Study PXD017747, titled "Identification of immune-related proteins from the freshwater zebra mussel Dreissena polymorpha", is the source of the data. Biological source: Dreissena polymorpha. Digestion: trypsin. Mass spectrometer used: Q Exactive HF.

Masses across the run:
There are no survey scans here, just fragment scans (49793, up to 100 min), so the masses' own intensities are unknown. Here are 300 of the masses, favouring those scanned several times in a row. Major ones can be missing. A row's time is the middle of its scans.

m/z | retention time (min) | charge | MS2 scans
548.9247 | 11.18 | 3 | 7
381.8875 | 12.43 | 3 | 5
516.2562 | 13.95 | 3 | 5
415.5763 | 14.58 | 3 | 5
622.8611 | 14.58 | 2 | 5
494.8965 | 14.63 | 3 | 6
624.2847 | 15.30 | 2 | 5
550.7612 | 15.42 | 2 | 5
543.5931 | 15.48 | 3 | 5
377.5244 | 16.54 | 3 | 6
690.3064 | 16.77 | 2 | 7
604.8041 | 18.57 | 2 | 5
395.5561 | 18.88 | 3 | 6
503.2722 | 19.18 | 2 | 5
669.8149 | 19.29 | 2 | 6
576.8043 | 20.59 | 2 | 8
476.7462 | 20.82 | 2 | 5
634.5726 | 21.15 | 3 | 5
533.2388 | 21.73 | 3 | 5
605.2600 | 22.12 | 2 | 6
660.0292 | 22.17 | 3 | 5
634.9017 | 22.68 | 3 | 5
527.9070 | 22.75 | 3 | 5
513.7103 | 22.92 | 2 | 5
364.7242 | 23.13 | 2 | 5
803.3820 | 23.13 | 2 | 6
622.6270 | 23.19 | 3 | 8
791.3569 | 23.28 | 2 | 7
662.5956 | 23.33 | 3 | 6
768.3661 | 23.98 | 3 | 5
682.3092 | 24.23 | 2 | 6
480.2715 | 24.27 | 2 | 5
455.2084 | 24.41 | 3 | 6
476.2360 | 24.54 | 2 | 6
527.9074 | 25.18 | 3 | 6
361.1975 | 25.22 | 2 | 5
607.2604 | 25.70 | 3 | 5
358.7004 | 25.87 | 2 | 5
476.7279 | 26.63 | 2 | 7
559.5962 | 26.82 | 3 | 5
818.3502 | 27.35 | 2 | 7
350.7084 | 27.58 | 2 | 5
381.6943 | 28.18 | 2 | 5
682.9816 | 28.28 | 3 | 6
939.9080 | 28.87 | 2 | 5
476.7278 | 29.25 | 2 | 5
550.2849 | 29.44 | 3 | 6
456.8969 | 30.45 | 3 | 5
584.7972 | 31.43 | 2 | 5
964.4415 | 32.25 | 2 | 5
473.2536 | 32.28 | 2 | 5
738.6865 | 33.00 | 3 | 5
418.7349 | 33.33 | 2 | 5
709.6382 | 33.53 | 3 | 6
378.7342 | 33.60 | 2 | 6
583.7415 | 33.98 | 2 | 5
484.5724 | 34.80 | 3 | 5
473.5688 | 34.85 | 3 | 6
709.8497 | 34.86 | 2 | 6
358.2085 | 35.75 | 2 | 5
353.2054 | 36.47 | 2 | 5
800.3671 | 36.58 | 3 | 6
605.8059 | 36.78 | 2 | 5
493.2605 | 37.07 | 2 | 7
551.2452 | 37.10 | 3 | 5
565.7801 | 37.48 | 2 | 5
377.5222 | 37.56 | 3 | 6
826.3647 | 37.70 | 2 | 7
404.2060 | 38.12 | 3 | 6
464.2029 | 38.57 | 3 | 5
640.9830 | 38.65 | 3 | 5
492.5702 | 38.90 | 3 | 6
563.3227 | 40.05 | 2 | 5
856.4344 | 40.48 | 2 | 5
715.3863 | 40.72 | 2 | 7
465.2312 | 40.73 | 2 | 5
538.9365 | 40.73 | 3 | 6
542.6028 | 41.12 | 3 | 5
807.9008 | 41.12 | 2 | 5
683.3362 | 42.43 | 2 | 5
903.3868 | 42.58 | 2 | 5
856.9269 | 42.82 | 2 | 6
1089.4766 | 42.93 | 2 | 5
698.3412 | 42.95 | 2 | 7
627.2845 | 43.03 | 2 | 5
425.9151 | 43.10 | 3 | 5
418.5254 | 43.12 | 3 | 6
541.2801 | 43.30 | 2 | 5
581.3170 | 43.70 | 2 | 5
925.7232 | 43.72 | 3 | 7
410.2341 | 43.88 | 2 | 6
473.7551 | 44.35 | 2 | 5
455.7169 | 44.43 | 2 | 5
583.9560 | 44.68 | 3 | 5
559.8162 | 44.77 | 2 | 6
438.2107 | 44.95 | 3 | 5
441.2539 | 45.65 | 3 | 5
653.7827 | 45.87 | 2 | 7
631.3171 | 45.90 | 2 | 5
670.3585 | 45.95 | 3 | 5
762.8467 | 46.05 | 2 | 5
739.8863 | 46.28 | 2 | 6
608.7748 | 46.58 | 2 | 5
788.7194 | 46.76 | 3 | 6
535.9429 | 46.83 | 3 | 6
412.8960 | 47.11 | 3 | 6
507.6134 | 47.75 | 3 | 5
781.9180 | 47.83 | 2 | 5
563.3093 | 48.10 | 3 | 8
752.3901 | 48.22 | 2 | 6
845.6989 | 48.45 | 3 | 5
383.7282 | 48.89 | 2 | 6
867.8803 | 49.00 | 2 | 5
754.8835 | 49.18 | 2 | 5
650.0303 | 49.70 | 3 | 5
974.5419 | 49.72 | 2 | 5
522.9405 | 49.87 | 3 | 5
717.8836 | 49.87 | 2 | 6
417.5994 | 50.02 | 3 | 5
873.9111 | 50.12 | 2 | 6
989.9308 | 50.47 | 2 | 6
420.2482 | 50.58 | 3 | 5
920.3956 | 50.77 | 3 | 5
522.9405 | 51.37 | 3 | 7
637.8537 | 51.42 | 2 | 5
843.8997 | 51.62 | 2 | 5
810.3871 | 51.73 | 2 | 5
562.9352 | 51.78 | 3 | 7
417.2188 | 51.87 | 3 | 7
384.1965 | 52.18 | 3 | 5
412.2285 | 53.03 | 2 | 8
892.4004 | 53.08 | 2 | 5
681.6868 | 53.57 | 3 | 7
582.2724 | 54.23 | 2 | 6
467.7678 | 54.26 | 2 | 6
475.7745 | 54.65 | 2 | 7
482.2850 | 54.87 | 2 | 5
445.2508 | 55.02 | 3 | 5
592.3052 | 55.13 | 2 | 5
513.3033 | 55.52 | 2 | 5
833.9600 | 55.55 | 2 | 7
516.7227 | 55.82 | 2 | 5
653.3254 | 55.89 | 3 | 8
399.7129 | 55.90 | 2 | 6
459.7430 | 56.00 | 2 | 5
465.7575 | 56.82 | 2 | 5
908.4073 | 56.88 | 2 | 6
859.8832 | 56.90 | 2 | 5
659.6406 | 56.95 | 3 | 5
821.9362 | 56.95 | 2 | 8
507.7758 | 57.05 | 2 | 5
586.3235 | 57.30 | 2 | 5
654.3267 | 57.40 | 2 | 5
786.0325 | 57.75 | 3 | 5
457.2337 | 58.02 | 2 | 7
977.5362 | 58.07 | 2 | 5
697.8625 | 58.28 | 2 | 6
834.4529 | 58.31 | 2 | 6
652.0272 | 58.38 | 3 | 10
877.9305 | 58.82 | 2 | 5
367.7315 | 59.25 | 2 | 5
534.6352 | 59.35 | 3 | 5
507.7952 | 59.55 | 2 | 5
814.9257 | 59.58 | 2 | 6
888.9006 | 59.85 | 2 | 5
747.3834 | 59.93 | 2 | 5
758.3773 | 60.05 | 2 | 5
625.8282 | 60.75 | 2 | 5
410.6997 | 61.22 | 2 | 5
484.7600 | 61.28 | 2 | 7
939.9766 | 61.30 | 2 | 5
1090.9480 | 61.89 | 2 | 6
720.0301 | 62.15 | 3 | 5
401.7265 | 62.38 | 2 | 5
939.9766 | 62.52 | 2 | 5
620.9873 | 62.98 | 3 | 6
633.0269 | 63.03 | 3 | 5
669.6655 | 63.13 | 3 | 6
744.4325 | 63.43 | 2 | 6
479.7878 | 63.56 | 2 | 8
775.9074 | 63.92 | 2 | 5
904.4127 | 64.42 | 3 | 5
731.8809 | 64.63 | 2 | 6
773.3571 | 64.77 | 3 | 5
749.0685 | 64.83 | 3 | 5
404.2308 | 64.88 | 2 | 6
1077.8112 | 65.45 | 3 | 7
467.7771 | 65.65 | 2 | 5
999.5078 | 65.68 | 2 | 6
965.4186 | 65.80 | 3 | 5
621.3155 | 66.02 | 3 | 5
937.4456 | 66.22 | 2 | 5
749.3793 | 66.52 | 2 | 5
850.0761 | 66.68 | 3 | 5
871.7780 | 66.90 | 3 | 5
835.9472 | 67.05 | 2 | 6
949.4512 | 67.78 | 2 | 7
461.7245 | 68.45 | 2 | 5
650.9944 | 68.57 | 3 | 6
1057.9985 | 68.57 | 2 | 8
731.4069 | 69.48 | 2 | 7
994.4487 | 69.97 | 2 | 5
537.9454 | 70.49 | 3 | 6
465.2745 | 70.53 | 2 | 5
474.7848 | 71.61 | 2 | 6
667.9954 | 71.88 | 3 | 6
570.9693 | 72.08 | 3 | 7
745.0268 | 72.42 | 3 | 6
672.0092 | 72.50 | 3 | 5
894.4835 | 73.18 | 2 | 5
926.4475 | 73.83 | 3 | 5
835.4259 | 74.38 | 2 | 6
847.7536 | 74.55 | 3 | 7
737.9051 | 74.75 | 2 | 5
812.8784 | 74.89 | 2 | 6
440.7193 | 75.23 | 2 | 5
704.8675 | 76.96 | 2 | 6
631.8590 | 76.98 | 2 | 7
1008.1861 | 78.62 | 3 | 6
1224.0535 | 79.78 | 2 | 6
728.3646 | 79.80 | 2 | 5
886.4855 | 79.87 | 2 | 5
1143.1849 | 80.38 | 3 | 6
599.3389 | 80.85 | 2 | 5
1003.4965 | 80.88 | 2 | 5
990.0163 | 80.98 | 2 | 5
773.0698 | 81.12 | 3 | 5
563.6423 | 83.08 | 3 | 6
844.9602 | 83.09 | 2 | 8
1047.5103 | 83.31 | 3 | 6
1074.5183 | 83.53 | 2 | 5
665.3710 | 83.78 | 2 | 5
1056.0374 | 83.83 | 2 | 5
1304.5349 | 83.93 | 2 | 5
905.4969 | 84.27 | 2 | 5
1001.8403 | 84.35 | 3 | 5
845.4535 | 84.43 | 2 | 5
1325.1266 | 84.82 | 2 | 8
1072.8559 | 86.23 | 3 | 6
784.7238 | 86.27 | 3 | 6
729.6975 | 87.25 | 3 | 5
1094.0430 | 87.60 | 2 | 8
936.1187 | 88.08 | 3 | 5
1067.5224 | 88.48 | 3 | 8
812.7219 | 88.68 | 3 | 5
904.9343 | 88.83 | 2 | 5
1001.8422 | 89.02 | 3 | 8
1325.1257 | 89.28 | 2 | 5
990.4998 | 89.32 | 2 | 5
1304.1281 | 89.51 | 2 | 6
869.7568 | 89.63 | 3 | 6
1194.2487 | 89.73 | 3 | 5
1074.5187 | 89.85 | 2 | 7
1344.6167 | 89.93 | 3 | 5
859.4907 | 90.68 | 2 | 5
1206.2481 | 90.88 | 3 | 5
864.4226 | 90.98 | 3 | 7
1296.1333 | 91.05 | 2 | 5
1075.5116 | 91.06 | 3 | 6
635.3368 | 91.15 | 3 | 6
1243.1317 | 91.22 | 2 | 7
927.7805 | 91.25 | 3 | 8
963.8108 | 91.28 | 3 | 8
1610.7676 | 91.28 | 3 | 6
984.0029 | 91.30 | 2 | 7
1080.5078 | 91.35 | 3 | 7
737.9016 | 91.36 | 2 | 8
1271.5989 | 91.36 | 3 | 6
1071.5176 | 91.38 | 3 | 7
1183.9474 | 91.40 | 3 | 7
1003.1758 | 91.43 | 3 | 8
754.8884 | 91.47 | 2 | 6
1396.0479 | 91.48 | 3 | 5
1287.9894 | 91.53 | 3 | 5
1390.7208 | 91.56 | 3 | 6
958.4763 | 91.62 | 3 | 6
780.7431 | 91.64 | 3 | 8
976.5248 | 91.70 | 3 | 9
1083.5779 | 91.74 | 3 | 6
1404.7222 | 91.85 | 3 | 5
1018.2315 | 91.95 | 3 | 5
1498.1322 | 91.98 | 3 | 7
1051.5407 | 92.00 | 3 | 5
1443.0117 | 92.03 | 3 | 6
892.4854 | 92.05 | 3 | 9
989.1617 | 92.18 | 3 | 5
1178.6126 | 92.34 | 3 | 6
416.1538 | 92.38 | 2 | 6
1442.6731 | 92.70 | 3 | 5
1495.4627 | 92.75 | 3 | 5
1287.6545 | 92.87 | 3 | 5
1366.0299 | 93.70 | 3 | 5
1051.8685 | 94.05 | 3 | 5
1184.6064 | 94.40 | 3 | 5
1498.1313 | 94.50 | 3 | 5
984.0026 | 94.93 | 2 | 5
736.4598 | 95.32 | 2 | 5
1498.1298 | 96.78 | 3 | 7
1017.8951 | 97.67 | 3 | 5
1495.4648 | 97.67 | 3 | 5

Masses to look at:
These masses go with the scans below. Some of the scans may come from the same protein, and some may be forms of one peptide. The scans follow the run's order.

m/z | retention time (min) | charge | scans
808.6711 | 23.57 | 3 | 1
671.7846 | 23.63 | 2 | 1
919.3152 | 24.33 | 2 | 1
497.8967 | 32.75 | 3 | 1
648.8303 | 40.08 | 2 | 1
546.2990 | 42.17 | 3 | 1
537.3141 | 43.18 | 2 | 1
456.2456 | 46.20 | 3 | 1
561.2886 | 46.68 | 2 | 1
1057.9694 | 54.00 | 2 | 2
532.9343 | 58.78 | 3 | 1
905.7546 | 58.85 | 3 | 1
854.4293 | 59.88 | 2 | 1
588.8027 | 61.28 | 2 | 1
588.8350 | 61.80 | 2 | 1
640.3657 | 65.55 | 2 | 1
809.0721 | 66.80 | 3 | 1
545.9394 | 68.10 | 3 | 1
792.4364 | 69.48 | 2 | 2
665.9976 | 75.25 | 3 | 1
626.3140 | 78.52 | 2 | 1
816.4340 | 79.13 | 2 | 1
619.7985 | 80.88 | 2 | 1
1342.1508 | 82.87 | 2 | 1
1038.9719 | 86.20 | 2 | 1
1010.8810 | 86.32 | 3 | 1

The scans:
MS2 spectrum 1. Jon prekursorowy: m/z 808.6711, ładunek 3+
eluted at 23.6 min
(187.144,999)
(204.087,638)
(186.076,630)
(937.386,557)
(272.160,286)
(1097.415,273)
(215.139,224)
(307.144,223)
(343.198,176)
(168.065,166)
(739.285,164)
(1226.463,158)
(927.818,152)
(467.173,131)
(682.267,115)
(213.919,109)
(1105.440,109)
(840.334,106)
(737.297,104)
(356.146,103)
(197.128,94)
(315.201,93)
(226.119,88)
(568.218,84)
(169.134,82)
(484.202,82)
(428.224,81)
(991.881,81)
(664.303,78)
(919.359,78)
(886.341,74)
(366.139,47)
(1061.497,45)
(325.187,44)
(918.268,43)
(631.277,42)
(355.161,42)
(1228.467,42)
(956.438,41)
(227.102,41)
Interpretation: TLGAVKC[Carbamidomethyl]DESHEC[Carbamidomethyl]PTGNTC[Carbamidomethyl]C[Carbamidomethyl]K
Confidence: 99%
From: Granulins domain-containing protein (DPMN_059675, A0A9D4C4F7)
Assigned peaks:
- 187.144: a2
- 937.386: y8
- 272.160: b3
- 1097.415: y9
- 215.139: b2
- 307.144: y2
- 343.198: b4
- 739.285: y6
- 1226.463: y10
- 927.818: y15 2+
- 467.173: y3
- 682.267: y5
- 1105.440: y19 2+
- 840.334: y7
- 737.297: y19 3+
- 197.128: b2-H2O
- 315.201: a4
- 568.218: y4
- 991.881: y16 2+
- 664.303: b12 2+
- 1061.497: b10
- 325.187: b4-H2O
- 956.438: b9-H2O

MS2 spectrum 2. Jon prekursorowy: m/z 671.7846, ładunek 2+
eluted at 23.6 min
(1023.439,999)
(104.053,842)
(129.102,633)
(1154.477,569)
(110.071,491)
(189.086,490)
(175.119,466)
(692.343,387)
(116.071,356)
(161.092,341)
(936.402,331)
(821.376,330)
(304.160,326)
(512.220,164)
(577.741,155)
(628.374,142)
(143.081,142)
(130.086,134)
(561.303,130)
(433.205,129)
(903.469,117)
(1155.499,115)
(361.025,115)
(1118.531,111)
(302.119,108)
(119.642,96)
Interpretation: STMSDEMKEER
Confidence: 99%
From: SRCR domain-containing protein (DPMN_063563, A0A9D4CBS7)
Assigned peaks:
- 1023.439: y8
- 104.053: M immonium
- 1154.477: y9
- 189.086: b2
- 175.119: y1
- 692.343: y5
- 161.092: a2
- 936.402: y7
- 821.376: y6
- 304.160: y2
- 512.220: y8 2+
- 577.741: y9 2+
- 561.303: y4
- 433.205: y3
- 302.119: b3-H2O

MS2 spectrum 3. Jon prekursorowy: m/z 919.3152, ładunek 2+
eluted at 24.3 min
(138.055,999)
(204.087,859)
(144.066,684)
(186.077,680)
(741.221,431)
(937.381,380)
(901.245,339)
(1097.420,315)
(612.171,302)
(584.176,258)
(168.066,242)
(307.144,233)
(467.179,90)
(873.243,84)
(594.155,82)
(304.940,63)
Interpretation: C[Pyro-carbamidomethyl]DESHEC[Carbamidomethyl]PTGNTC[Carbamidomethyl]C[Carbamidomethyl]K
Confidence: 35%
Also possible: something else [65%]
From: Granulins domain-containing protein (DPMN_059675, A0A9D4C4F7), if the peptide is right
Assigned peaks:
- 741.221: b6
- 937.381: y8
- 901.245: b7
- 1097.420: y9
- 612.171: b5
- 584.176: a5
- 307.144: y2
- 467.179: y3
- 594.155: b5-H2O

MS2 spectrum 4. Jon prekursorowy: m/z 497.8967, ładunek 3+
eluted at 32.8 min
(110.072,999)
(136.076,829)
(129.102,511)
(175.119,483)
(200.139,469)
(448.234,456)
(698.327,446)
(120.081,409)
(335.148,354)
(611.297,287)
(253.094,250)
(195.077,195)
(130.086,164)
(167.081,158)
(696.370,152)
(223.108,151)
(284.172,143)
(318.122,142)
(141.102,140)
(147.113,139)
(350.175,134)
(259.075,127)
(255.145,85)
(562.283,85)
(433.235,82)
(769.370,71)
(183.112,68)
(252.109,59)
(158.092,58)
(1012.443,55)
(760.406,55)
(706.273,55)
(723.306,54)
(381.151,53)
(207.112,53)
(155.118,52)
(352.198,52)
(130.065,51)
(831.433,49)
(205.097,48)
Interpretation: NIDHNEASYIC[Carbamidomethyl]R
Confidence: 90%
From: SRCR domain-containing protein (DPMN_063563, A0A9D4CBS7)
Assigned peaks:
- 110.072: H immonium
- 136.076: Y immonium
- 175.119: y1
- 200.139: a2
- 448.234: y3
- 698.327: y5
- 335.148: y2
- 611.297: y4
- 253.094: internal-DH
- 318.122: y2-NH3
- 769.370: y6
- 252.109: internal-HN
- 158.092: y1-NH3
- 1012.443: y8
- 706.273: b6-NH3
- 723.306: b6
- 381.151: internal-HNE

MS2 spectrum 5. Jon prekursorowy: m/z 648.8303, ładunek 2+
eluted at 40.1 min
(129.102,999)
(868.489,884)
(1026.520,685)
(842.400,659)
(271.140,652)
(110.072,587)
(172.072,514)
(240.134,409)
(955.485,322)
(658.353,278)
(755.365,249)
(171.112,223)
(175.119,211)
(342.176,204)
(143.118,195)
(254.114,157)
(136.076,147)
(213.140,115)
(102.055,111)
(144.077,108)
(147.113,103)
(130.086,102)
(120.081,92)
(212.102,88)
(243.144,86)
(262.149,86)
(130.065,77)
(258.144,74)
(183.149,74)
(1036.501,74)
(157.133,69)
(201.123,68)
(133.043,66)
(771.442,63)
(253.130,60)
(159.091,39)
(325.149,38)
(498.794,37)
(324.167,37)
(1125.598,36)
Interpretation: NGVAISGSSSYVR
Confidence: 99%
From: protein-tyrosine-phosphatase (DPMN_144860, A0A9D4IWY6)
Assigned peaks:
- 1026.520: y10
- 842.400: y8
- 271.140: b3
- 172.072: b2
- 240.134: internal-ISG-H2O
- 955.485: y9
- 755.365: y7
- 171.112: internal-VA
- 175.119: y1
- 342.176: b4
- 143.118: internal-VA-CO
- 254.114: b3-NH3
- 136.076: Y immonium
- 144.077: a2
- 243.144: a3
- 258.144: internal-ISG
- 201.123: internal-IS
- 253.130: b3-H2O
- 325.149: b4-NH3
- 324.167: b4-H2O
- 1125.598: y11

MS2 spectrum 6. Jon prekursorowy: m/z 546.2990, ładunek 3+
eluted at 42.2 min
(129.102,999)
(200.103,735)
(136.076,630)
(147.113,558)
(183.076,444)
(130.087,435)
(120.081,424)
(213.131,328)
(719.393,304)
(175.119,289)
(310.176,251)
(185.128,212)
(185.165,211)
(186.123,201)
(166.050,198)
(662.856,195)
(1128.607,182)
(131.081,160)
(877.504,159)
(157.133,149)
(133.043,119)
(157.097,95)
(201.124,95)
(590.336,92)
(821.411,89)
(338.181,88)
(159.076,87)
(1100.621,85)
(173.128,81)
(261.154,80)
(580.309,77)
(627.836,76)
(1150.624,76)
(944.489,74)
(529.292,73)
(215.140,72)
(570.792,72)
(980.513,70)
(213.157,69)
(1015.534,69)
Interpretation: AQLALYRPTNQAYK
Confidence: 99%
From: Uncharacterized protein (DPMN_003951, A0A9D4MQB8)
Assigned peaks:
- 129.102: y1-H2O
- 200.103: b2
- 136.076: Y immonium
- 147.113: y1
- 183.076: b2-NH3
- 130.087: y1-NH3
- 719.393: y12 2+
- 310.176: y2
- 185.128: internal-LA
- 662.856: y11 2+
- 1128.607: b10
- 157.133: internal-LA-CO
- 821.411: y7
- 1100.621: a10
- 570.792: y9 2+

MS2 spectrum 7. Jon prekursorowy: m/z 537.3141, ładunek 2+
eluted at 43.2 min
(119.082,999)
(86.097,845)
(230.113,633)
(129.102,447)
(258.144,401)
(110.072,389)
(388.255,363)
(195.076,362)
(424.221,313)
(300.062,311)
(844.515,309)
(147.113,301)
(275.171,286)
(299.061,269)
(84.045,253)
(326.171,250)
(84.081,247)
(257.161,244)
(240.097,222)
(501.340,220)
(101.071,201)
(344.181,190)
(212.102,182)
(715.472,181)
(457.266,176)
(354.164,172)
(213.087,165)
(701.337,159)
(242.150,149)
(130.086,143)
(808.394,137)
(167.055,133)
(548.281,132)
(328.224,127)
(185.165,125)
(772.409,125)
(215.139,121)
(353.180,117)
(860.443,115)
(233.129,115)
Interpretation: TQETLLIQK
Confidence: 99%
From: SRCR domain-containing protein (DPMN_063563, A0A9D4CBS7)
Assigned peaks:
- 86.097: L/I immonium
- 230.113: b2
- 129.102: y1-H2O
- 258.144: y2-NH3
- 388.255: y3
- 844.515: y7
- 147.113: y1
- 275.171: y2
- 84.045: E-H2O immonium
- 326.171: internal-ETL-H2O
- 84.081: K-NH3 immonium
- 257.161: y2-H2O
- 501.340: y4
- 101.071: Q immonium
- 344.181: internal-ETL
- 212.102: b2-H2O
- 715.472: y6
- 457.266: internal-ETLL
- 213.087: b2-NH3
- 130.086: y1-NH3
- 328.224: internal-TLL

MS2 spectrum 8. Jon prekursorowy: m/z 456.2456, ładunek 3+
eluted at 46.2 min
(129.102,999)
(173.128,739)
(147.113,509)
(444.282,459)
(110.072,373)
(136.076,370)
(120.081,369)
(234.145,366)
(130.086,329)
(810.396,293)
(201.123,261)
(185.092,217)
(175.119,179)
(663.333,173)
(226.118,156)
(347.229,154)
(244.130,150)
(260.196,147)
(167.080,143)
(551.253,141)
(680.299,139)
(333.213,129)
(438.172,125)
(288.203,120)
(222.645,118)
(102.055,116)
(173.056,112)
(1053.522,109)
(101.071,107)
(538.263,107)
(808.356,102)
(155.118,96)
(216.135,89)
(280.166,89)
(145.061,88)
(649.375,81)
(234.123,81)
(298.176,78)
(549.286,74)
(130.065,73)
Interpretation: LSLDKFNSEVSK
Confidence: 99%
From: SRCR domain-containing protein (DPMN_063563, A0A9D4CBS7)
Assigned peaks:
- 129.102: y1-H2O
- 173.128: a2
- 147.113: y1
- 120.081: F immonium
- 234.145: y2
- 130.086: y1-NH3
- 810.396: y7
- 201.123: b2
- 663.333: y6
- 244.130: internal-DK
- 333.213: y3
- 102.055: E immonium
- 1053.522: y9
- 216.135: y2-H2O
- 549.286: y5

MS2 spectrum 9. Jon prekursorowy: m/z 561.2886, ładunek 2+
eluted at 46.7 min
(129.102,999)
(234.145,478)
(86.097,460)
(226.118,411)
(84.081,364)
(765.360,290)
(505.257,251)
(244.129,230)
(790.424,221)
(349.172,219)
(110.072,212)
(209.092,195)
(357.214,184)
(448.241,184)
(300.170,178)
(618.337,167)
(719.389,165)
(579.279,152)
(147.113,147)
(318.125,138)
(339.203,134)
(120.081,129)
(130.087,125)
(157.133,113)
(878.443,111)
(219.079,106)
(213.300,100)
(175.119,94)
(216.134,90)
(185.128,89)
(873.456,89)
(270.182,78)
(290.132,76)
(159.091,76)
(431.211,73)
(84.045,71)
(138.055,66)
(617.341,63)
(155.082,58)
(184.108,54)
Interpretation: DKIWMVDSK
Confidence: 99%
From: Malic enzyme NAD-binding domain-containing protein (DPMN_050874, A0A9D4CIQ5)
Assigned peaks:
- 129.102: y1-H2O
- 234.145: y2
- 86.097: L/I immonium
- 226.118: b2-H2O
- 84.081: K-NH3 immonium
- 765.360: y6
- 244.129: b2
- 349.172: y3
- 357.214: b3
- 448.241: y4
- 300.170: internal-IW
- 579.279: y5
- 147.113: y1
- 318.125: internal-WM
- 339.203: b3-H2O
- 130.087: y1-NH3
- 878.443: y7
- 216.134: a2
- 290.132: internal-WM-CO
- 159.091: W immonium
- 431.211: y4-NH3

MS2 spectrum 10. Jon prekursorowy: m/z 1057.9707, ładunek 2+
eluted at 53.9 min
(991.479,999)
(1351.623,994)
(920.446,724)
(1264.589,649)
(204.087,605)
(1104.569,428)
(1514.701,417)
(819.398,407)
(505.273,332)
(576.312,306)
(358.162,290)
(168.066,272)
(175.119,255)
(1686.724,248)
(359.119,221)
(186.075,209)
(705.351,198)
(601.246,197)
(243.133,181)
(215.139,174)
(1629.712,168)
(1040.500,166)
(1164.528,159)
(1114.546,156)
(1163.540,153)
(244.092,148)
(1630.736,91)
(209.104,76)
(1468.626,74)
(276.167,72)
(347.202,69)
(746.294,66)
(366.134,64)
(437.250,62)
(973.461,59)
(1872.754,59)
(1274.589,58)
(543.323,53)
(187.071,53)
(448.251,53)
Interpretation: LEDAGDYSC[Carbamidomethyl]LATNEAGTATR
Confidence: 99%
From: protein-tyrosine-phosphatase (DPMN_144860, A0A9D4IWY6)
Assigned peaks:
- 991.479: y10
- 1351.623: y13
- 920.446: y9
- 1264.589: y12
- 1104.569: y11
- 1514.701: y14
- 819.398: y8
- 505.273: y5
- 576.312: y6
- 358.162: b3
- 175.119: y1
- 1686.724: y16
- 359.119: internal-DAGD
- 705.351: y7
- 601.246: b6
- 243.133: b2
- 215.139: a2
- 1629.712: y15
- 244.092: internal-NE
- 276.167: y2
- 347.202: y3
- 746.294: b7-H2O
- 973.461: y10-H2O
- 187.071: internal-DA
- 448.251: y4

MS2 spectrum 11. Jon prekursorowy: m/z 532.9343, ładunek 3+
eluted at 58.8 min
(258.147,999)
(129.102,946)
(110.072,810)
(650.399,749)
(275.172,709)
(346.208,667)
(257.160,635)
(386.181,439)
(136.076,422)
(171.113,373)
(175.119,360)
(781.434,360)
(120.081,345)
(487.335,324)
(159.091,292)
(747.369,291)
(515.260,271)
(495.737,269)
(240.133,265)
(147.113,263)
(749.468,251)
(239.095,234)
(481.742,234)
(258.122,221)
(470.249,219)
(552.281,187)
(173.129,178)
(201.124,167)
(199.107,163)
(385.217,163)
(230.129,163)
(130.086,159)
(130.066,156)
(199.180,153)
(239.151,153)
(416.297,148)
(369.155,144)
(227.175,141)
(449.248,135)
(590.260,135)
Interpretation: C[Carbamidomethyl]TADGIPTPTIHWK
Confidence: 60%
Also possible: something else [40%]
From: protein-tyrosine-phosphatase (DPMN_144860, A0A9D4IWY6), if the peptide is right
Assigned peaks:
- 129.102: y1-H2O
- 110.072: H immonium
- 781.434: y6
- 159.091: W immonium
- 147.113: y1
- 470.249: y3
- 130.086: y1-NH3

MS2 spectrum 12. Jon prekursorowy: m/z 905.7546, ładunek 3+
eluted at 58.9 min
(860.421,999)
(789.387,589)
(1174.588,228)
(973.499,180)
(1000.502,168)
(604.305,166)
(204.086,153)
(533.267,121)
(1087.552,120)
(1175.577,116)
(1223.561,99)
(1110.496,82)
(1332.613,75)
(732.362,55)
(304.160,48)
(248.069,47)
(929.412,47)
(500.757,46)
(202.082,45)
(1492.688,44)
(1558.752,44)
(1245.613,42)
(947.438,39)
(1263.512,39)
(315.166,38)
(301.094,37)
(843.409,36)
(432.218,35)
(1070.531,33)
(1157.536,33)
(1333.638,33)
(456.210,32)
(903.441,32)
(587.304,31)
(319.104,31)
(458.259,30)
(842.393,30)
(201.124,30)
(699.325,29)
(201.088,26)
Interpretation: SLKEEDTGSYLC[Carbamidomethyl]SASNIAGQATQER
Confidence: 99%
From: protein-tyrosine-phosphatase (DPMN_144860, A0A9D4IWY6)
Assigned peaks:
- 860.421: y8
- 789.387: y7
- 1174.588: y11
- 973.499: y9
- 604.305: y5
- 533.267: y4
- 1087.552: y10
- 1223.561: b11
- 1110.496: b10
- 732.362: y6
- 304.160: y2
- 248.069: internal-C[Carbamidomethyl]S
- 929.412: b9-H2O
- 202.082: internal-SN
- 1492.688: y14
- 1245.613: y12
- 947.438: b9
- 315.166: internal-SNI
- 843.409: y8-NH3
- 432.218: y3
- 1070.531: y10-NH3
- 1157.536: y11-NH3
- 587.304: b5
- 458.259: b4
- 842.393: b8-H2O
- 201.124: b2

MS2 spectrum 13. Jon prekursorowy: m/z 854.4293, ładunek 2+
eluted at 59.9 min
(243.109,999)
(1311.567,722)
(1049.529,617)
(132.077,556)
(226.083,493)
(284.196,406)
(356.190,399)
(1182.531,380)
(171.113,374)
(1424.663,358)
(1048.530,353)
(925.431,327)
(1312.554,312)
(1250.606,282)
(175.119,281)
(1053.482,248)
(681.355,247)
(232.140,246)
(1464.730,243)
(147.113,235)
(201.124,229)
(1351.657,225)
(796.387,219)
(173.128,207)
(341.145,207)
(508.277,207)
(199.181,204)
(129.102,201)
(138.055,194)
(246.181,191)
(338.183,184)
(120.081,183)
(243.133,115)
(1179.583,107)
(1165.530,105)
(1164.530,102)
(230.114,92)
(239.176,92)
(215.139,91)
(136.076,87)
Interpretation: VAIIEEQEDTEIYR
Confidence: 99%
From: SRCR domain-containing protein (DPMN_063563, A0A9D4CBS7)
Assigned peaks:
- 1311.567: y10
- 284.196: b3
- 1182.531: y9
- 171.113: b2
- 1424.663: y11
- 925.431: y7
- 175.119: y1
- 1053.482: y8
- 681.355: y5
- 796.387: y6
- 338.183: y2
- 1165.530: y9-H2O M+1
- 1164.530: y9-H2O
- 136.076: Y immonium

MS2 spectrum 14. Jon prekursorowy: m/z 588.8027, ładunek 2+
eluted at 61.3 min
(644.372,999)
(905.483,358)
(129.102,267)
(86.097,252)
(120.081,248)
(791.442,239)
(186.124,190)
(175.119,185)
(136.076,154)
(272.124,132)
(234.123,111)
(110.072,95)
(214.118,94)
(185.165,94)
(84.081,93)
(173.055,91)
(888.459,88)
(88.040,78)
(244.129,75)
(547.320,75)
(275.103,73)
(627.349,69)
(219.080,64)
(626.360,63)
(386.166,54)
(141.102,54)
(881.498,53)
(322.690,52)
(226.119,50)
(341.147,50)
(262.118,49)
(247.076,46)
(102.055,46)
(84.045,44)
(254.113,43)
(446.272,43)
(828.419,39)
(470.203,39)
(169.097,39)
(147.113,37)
Interpretation: DGVNFPTTGLR
Confidence: 99%
From: protein-tyrosine-phosphatase (DPMN_144860, A0A9D4IWY6)
Assigned peaks:
- 644.372: y6
- 905.483: y8
- 86.097: L/I immonium
- 120.081: F immonium
- 791.442: y7
- 186.124: internal-VN-CO
- 175.119: y1
- 272.124: b3
- 234.123: internal-NF-CO
- 214.118: internal-VN
- 173.055: b2
- 888.459: y8-NH3
- 88.040: a1
- 244.129: a3
- 547.320: y5
- 627.349: y6-NH3
- 626.360: y6-H2O
- 386.166: b4
- 322.690: y6 2+
- 262.118: internal-NF
- 254.113: b3-H2O
- 446.272: y4

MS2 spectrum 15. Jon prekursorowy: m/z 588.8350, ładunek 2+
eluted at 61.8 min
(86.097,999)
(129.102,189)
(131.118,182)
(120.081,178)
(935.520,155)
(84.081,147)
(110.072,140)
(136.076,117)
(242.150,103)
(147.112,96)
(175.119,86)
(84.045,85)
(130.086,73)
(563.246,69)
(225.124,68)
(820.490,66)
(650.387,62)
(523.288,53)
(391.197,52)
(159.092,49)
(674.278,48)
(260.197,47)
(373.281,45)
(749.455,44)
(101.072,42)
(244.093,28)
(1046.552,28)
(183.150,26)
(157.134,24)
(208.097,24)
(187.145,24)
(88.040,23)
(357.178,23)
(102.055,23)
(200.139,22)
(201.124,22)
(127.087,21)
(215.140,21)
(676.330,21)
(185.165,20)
Interpretation: IQDAVNYLIK
Confidence: 99%
From: Uncharacterized protein (DPMN_014660, A0A9D4NA31)
Assigned peaks:
- 86.097: L/I immonium
- 129.102: y1-H2O
- 935.520: y8
- 84.081: K-NH3 immonium
- 136.076: Y immonium
- 242.150: b2
- 147.112: y1
- 84.045: Q-NH3 immonium
- 130.086: y1-NH3
- 225.124: b2-NH3
- 820.490: y7
- 650.387: y5
- 523.288: y9-H2O 2+
- 391.197: internal-NYL
- 260.197: y2
- 373.281: y3
- 749.455: y6
- 101.072: Q immonium
- 244.093: internal-QD
- 1046.552: y9-NH3
- 88.040: D immonium
- 357.178: b3

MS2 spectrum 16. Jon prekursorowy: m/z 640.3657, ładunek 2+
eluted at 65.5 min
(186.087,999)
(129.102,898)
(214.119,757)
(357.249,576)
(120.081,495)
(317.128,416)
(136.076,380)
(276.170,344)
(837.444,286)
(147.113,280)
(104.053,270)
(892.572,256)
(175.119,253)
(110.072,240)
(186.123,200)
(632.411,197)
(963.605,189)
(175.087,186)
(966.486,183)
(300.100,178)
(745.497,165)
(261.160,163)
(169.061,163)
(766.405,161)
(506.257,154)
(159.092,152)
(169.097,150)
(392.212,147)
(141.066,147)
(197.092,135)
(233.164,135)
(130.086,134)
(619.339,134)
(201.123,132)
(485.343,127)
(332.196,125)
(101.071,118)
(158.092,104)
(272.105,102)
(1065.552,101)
Interpretation: ANMAFIFKPLK
Confidence: 99%
From: SRCR domain-containing protein (DPMN_063563, A0A9D4CBS7)
Assigned peaks:
- 186.087: b2
- 129.102: y1-H2O
- 357.249: y3
- 120.081: F immonium
- 317.128: b3
- 276.170: internal-FK
- 147.113: y1
- 104.053: M immonium
- 892.572: y7
- 632.411: y5
- 963.605: y8
- 300.100: b3-NH3
- 745.497: y6
- 261.160: internal-FI
- 169.061: b2-NH3
- 233.164: internal-FI-CO
- 130.086: y1-NH3
- 485.343: y4
- 332.196: internal-AFI
- 158.092: a2

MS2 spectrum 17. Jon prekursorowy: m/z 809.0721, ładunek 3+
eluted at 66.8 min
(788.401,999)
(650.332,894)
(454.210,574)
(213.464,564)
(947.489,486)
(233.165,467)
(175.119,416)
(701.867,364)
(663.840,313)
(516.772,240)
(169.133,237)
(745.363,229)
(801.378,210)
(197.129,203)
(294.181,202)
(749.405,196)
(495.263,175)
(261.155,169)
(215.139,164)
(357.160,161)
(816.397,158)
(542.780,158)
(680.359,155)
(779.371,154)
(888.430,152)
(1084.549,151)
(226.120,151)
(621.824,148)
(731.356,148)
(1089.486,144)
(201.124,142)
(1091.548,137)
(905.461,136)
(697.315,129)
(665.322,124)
Interpretation: QSGRLEIYHQNYWVPVC[Carbamidomethyl]FK with an M+1 precursor
Confidence: 90%
From: SRCR domain-containing protein (DPMN_063563, A0A9D4CBS7)
Assigned peaks:
- 650.332: y5
- 454.210: y3
- 947.489: b8
- 663.840: b11 2+
- 745.363: b12 2+
- 294.181: y2
- 749.405: y6
- 357.160: internal-PVC[Carbamidomethyl]
- 542.780: b9 2+
- 1084.549: b9

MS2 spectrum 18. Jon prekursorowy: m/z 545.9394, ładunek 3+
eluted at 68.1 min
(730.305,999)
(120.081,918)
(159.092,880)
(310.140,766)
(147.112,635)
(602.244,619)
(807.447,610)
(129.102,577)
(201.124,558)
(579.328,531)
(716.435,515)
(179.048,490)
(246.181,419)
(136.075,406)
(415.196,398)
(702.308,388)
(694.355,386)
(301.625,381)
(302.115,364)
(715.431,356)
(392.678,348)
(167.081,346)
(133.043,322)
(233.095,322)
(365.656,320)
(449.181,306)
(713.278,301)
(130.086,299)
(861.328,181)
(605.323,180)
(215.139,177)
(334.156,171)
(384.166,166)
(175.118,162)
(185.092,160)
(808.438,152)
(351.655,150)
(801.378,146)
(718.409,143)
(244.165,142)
Interpretation: C[Carbamidomethyl]NRGNQVLDWFVK
Confidence: 99%
From: Granulins domain-containing protein (DPMN_059675, A0A9D4C4F7)
Assigned peaks:
- 730.305: b6
- 120.081: F immonium
- 159.092: W immonium
- 147.112: y1
- 602.244: b5
- 807.447: y6
- 129.102: y1-H2O
- 579.328: y4
- 246.181: y2
- 415.196: internal-LDW
- 702.308: a6
- 694.355: y5
- 301.625: b5 2+
- 302.115: internal-DW
- 133.043: a1
- 365.656: b6 2+
- 449.181: internal-DWF
- 713.278: b6-NH3
- 130.086: y1-NH3
- 334.156: internal-WF

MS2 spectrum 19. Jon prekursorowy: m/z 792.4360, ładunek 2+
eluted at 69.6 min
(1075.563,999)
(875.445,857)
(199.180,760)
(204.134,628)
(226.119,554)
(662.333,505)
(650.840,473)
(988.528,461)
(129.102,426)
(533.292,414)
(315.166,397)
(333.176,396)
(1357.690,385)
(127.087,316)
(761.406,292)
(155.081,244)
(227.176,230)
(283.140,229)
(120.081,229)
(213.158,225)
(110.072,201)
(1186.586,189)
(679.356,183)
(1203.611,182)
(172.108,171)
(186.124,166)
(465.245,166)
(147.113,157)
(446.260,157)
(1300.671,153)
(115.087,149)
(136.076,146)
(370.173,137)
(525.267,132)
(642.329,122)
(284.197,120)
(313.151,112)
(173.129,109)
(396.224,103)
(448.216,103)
Interpretation: ILGPQSLNVESIEGK
Confidence: 99%
From: protein-tyrosine-phosphatase (DPMN_144860, A0A9D4IWY6)
Assigned peaks:
- 1075.563: y10
- 875.445: y8
- 199.180: a2
- 204.134: y2
- 226.119: internal-PQ
- 662.333: y6
- 650.840: y12 2+
- 988.528: y9
- 129.102: y1-H2O
- 533.292: y5
- 315.166: y3-H2O
- 333.176: y3
- 1357.690: y13
- 127.087: internal-GP-CO
- 761.406: y7
- 155.081: internal-GP
- 227.176: b2
- 283.140: internal-GPQ
- 1186.586: y11-NH3
- 679.356: y13 2+
- 1203.611: y11
- 186.124: y2-H2O
- 147.113: y1
- 446.260: y4
- 1300.671: y12
- 370.173: internal-GPQS
- 642.329: y12-NH3 2+
- 284.197: b3
- 313.151: internal-PQS
- 396.224: internal-LGPQ

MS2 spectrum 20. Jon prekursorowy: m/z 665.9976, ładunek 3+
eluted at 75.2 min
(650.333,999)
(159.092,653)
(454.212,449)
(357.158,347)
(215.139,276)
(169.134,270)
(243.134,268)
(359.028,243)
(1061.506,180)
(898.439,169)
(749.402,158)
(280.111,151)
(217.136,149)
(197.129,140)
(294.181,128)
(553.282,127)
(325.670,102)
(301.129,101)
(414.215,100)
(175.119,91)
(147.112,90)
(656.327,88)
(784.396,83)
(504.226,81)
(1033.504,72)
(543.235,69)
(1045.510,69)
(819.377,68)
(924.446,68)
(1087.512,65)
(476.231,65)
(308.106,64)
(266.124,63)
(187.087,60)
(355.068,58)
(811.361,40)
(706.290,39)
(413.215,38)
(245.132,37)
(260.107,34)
Interpretation: LEIYHQNYWVPVC[Carbamidomethyl]FK
Confidence: 99%
From: SRCR domain-containing protein (DPMN_063563, A0A9D4CBS7)
Assigned peaks:
- 650.333: y5
- 159.092: W immonium
- 454.212: y3
- 357.158: internal-PVC[Carbamidomethyl]
- 215.139: a2
- 169.134: internal-VP-CO
- 243.134: b2
- 1061.506: b8
- 898.439: b7
- 749.402: y6
- 280.111: internal-C[Carbamidomethyl]F-CO
- 197.129: internal-VP
- 294.181: y2
- 553.282: y4
- 325.670: y5 2+
- 301.129: internal-YH
- 414.215: internal-IYH
- 147.112: y1
- 784.396: b6
- 504.226: internal-PVC[Carbamidomethyl]F
- 1033.504: a8
- 543.235: internal-YHQN
- 308.106: internal-C[Carbamidomethyl]F
- 266.124: internal-HQ
- 260.107: internal-VC[Carbamidomethyl]

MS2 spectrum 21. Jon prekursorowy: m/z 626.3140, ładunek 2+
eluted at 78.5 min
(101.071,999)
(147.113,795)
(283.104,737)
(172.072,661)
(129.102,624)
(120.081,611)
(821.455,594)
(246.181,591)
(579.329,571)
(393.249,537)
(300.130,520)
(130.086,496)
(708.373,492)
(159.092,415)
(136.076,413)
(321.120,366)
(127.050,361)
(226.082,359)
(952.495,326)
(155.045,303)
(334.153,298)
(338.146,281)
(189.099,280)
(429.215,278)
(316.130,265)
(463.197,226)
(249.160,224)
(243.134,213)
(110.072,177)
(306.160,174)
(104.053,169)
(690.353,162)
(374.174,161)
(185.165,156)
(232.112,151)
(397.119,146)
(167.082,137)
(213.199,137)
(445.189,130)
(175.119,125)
Interpretation: GNQMLEWFVK
Confidence: 99%
From: Granulins domain-containing protein (DPMN_059675, A0A9D4C4F7)
Assigned peaks:
- 101.071: Q immonium
- 147.113: y1
- 283.104: b3-NH3
- 172.072: b2
- 129.102: y1-H2O
- 120.081: F immonium
- 821.455: y6
- 246.181: y2
- 579.329: y4
- 393.249: y3
- 300.130: b3
- 130.086: y1-NH3
- 708.373: y5
- 159.092: W immonium
- 952.495: y7
- 155.045: b2-NH3
- 334.153: internal-WF
- 429.215: internal-LEW
- 316.130: internal-EW
- 463.197: internal-EWF
- 243.134: internal-LE
- 306.160: internal-WF-CO
- 104.053: M immonium
- 374.174: internal-MLE
- 445.189: internal-EWF-H2O

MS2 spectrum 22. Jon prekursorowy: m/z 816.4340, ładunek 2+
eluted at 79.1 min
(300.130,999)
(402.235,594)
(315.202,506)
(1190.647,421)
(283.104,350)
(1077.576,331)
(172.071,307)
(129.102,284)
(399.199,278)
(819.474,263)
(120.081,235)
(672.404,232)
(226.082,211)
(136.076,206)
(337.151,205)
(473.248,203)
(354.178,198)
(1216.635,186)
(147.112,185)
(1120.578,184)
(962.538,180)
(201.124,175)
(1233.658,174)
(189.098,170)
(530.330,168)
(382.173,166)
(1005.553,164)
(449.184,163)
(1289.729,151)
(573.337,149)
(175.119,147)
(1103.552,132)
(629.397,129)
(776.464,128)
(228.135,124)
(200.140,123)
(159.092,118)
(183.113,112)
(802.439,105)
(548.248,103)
Interpretation: GNQVLDWFVK[Carbamyl]SPAK
Confidence: 90%
From: Granulins domain-containing protein (DPMN_059675, A0A9D4C4F7)
Assigned peaks:
- 300.130: b3
- 402.235: y4
- 315.202: y3
- 283.104: b3-NH3
- 172.071: b2
- 129.102: y1-H2O
- 399.199: b4
- 819.474: y7
- 120.081: F immonium
- 672.404: y6
- 1216.635: y10-NH3
- 147.112: y1
- 1120.578: y9
- 201.124: y2-NH3
- 1233.658: y10
- 382.173: b4-NH3
- 1005.553: y8
- 449.184: internal-DWF
- 573.337: y5
- 1103.552: y9-NH3
- 228.135: internal-QV
- 200.140: y2-H2O
- 159.092: W immonium
- 802.439: y7-NH3
- 548.248: internal-DWFV

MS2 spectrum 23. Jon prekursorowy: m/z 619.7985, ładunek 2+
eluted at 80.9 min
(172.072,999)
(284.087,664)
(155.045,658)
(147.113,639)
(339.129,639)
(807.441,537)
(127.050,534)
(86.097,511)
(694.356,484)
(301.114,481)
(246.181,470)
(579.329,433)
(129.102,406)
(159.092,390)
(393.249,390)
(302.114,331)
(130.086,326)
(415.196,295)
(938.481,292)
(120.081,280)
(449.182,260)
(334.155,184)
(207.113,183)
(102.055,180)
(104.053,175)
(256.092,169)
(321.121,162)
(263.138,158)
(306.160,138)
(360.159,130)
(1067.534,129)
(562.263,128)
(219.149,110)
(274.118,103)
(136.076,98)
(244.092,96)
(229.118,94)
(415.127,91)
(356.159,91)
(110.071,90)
Interpretation: GNEMLDWFVK
Confidence: 99%
From: Granulins domain-containing protein (DPMN_059675, A0A9D4C4F7)
Assigned peaks:
- 172.072: b2
- 284.087: b3-NH3
- 155.045: b2-NH3
- 147.113: y1
- 807.441: y6
- 86.097: L/I immonium
- 694.356: y5
- 301.114: b3
- 246.181: y2
- 579.329: y4
- 129.102: y1-H2O
- 159.092: W immonium
- 393.249: y3
- 302.114: internal-DW
- 130.086: y1-NH3
- 415.196: internal-LDW
- 938.481: y7
- 120.081: F immonium
- 449.182: internal-DWF
- 334.155: internal-WF
- 102.055: E immonium
- 104.053: M immonium
- 306.160: internal-WF-CO
- 360.159: internal-MLD
- 562.263: internal-LDWF
- 274.118: internal-DW-CO
- 244.092: internal-NE
- 229.118: internal-LD
- 415.127: b4-NH3

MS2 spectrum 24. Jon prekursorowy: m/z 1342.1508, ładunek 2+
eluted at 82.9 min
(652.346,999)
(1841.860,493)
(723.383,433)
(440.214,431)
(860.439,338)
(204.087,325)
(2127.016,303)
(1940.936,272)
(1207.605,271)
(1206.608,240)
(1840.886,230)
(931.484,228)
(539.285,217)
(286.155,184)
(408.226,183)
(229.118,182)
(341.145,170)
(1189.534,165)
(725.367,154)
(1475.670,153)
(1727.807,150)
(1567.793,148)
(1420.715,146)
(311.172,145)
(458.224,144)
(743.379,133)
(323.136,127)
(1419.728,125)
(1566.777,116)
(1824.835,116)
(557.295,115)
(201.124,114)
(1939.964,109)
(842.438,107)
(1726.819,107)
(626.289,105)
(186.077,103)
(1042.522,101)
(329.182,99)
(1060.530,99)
Interpretation: unidentified

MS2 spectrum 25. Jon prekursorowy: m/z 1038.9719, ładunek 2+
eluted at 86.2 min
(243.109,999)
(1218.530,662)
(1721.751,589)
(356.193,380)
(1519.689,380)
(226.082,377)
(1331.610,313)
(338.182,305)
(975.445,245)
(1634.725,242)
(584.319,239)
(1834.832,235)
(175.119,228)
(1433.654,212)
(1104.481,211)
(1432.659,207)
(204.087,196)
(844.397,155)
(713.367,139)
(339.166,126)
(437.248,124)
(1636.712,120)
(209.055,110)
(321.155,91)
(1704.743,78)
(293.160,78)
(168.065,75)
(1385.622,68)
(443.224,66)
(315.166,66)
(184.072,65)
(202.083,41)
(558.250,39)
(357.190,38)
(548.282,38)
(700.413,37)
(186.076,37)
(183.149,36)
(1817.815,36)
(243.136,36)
Interpretation: NQLSDSTINEMMEFVYR
Confidence: 99%
From: SRCR domain-containing protein (DPMN_063563, A0A9D4CBS7)
Assigned peaks:
- 243.109: b2
- 1218.530: y9
- 1721.751: y14
- 356.193: b3
- 1519.689: y12
- 226.082: b2-NH3
- 1331.610: y10
- 338.182: y2
- 975.445: y7
- 1634.725: y13
- 584.319: y4
- 1834.832: y15
- 175.119: y1
- 1433.654: y11 M+1
- 1104.481: y8
- 1432.659: y11
- 844.397: y6
- 713.367: y5
- 339.166: b3-NH3
- 437.248: y3
- 321.155: y2-NH3
- 1704.743: y14-NH3
- 443.224: b4
- 558.250: b5
- 1817.815: y15-NH3

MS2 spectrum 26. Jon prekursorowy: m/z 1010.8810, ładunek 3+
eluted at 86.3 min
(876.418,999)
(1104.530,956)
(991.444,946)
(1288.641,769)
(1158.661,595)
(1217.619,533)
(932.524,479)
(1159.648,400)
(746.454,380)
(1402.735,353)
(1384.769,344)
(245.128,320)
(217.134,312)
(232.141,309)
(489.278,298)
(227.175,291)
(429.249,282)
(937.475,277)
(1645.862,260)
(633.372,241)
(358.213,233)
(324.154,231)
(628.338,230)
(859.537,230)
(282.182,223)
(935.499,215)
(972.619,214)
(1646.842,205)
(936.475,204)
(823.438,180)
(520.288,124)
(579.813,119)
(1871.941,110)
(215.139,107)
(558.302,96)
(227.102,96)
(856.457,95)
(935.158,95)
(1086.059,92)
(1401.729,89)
Interpretation: IIPALTHLLGEPEPFIALLDGNTDKEGR with an M+1 precursor
Confidence: 99%
From: SRCR domain-containing protein (DPMN_063563, A0A9D4CBS7)
Assigned peaks:
- 876.418: y8
- 1104.530: y10
- 991.444: y9
- 1288.641: y12
- 1217.619: y11
- 746.454: b7
- 1402.735: y13 M+1
- 1384.769: b13
- 245.128: internal-PF
- 217.134: internal-PF-CO
- 232.141: y2
- 489.278: y4
- 227.175: b2
- 429.249: internal-PFIA
- 1645.862: y15
- 633.372: internal-PALTHL
- 358.213: internal-PFI
- 324.154: internal-PEP
- 859.537: b8
- 282.182: internal-IPA
- 935.499: y26 3+ M+1
- 972.619: b9
- 936.475: y17 2+
- 823.438: y15 2+
- 520.288: internal-PALTH
- 1871.941: y17
- 215.139: internal-LT
- 227.102: internal-EP
- 935.158: y26 3+
- 1086.059: y20 2+
- 1401.729: y13

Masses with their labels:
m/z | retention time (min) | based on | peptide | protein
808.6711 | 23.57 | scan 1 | TLGAVKC[Carbamidomethyl]DESHEC[Carbamidomethyl]PTGNTC[Carbamidomethyl]C[Carbamidomethyl]K | Granulins domain-containing protein (A0A9D4C4F7)
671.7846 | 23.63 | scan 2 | STMSDEMKEER | SRCR domain-containing protein (A0A9D4CBS7)
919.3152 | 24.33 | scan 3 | C[Pyro-carbamidomethyl]DESHEC[Carbamidomethyl]PTGNTC[Carbamidomethyl]C[Carbamidomethyl]K (only a guess) | Granulins domain-containing protein (A0A9D4C4F7), if the peptide is right
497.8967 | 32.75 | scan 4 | NIDHNEASYIC[Carbamidomethyl]R | SRCR domain-containing protein (A0A9D4CBS7)
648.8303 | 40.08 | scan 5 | NGVAISGSSSYVR | protein-tyrosine-phosphatase (A0A9D4IWY6)
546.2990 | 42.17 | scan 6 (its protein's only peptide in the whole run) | AQLALYRPTNQAYK | Uncharacterized protein (A0A9D4MQB8) (rests on one peptide)
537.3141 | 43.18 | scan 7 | TQETLLIQK | SRCR domain-containing protein (A0A9D4CBS7)
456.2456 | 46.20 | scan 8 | LSLDKFNSEVSK | SRCR domain-containing protein (A0A9D4CBS7)
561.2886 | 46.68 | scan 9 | DKIWMVDSK | Malic enzyme NAD-binding domain-containing protein (A0A9D4CIQ5)
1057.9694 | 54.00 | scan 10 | LEDAGDYSC[Carbamidomethyl]LATNEAGTATR | protein-tyrosine-phosphatase (A0A9D4IWY6)
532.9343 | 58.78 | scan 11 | C[Carbamidomethyl]TADGIPTPTIHWK (uncertain) | protein-tyrosine-phosphatase (A0A9D4IWY6), if the peptide is right
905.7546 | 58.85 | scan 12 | SLKEEDTGSYLC[Carbamidomethyl]SASNIAGQATQER | protein-tyrosine-phosphatase (A0A9D4IWY6)
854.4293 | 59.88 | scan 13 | VAIIEEQEDTEIYR | SRCR domain-containing protein (A0A9D4CBS7)
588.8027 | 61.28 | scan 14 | DGVNFPTTGLR | protein-tyrosine-phosphatase (A0A9D4IWY6)
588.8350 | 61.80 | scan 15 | IQDAVNYLIK | Uncharacterized protein (A0A9D4NA31)
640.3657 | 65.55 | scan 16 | ANMAFIFKPLK | SRCR domain-containing protein (A0A9D4CBS7)
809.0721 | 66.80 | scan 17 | QSGRLEIYHQNYWVPVC[Carbamidomethyl]FK with an M+1 precursor | SRCR domain-containing protein (A0A9D4CBS7)
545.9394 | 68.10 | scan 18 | C[Carbamidomethyl]NRGNQVLDWFVK | Granulins domain-containing protein (A0A9D4C4F7)
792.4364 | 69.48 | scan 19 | ILGPQSLNVESIEGK | protein-tyrosine-phosphatase (A0A9D4IWY6)
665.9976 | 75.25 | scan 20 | LEIYHQNYWVPVC[Carbamidomethyl]FK | SRCR domain-containing protein (A0A9D4CBS7)
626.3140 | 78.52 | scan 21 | GNQMLEWFVK | Granulins domain-containing protein (A0A9D4C4F7)
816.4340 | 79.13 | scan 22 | GNQVLDWFVK[Carbamyl]SPAK | Granulins domain-containing protein (A0A9D4C4F7)
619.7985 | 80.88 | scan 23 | GNEMLDWFVK | Granulins domain-containing protein (A0A9D4C4F7)
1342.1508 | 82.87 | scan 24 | no label | -
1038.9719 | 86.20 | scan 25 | NQLSDSTINEMMEFVYR | SRCR domain-containing protein (A0A9D4CBS7)
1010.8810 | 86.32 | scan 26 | IIPALTHLLGEPEPFIALLDGNTDKEGR with an M+1 precursor | SRCR domain-containing protein (A0A9D4CBS7)

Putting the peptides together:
- Scans 1, 18, 21, 22 and 23: 5 peptides of Granulins domain-containing protein (DPMN_059675, A0A9D4C4F7). These scans cover residues 200-216, 573-582, 661-681 and 795-804 of its 2107 residues. Scan 3 may belong here too.
- Scans 2, 4, 7, 8, 13, 16, 17, 20, 25 and 26: 10 peptides of SRCR domain-containing protein (DPMN_063563, A0A9D4CBS7). These scans cover residues 24-37, 640-651, 730-760, 806-822, 830-857, 872-883 and 960-978 of its 1049 residues.
- Scans 5, 10, 12, 14 and 19: 5 peptides of protein-tyrosine-phosphatase (DPMN_144860, A0A9D4IWY6). These scans cover residues 133-143, 159-178, 190-204, 315-327 and 427-451 of its 1910 residues. Scan 11 may belong here too.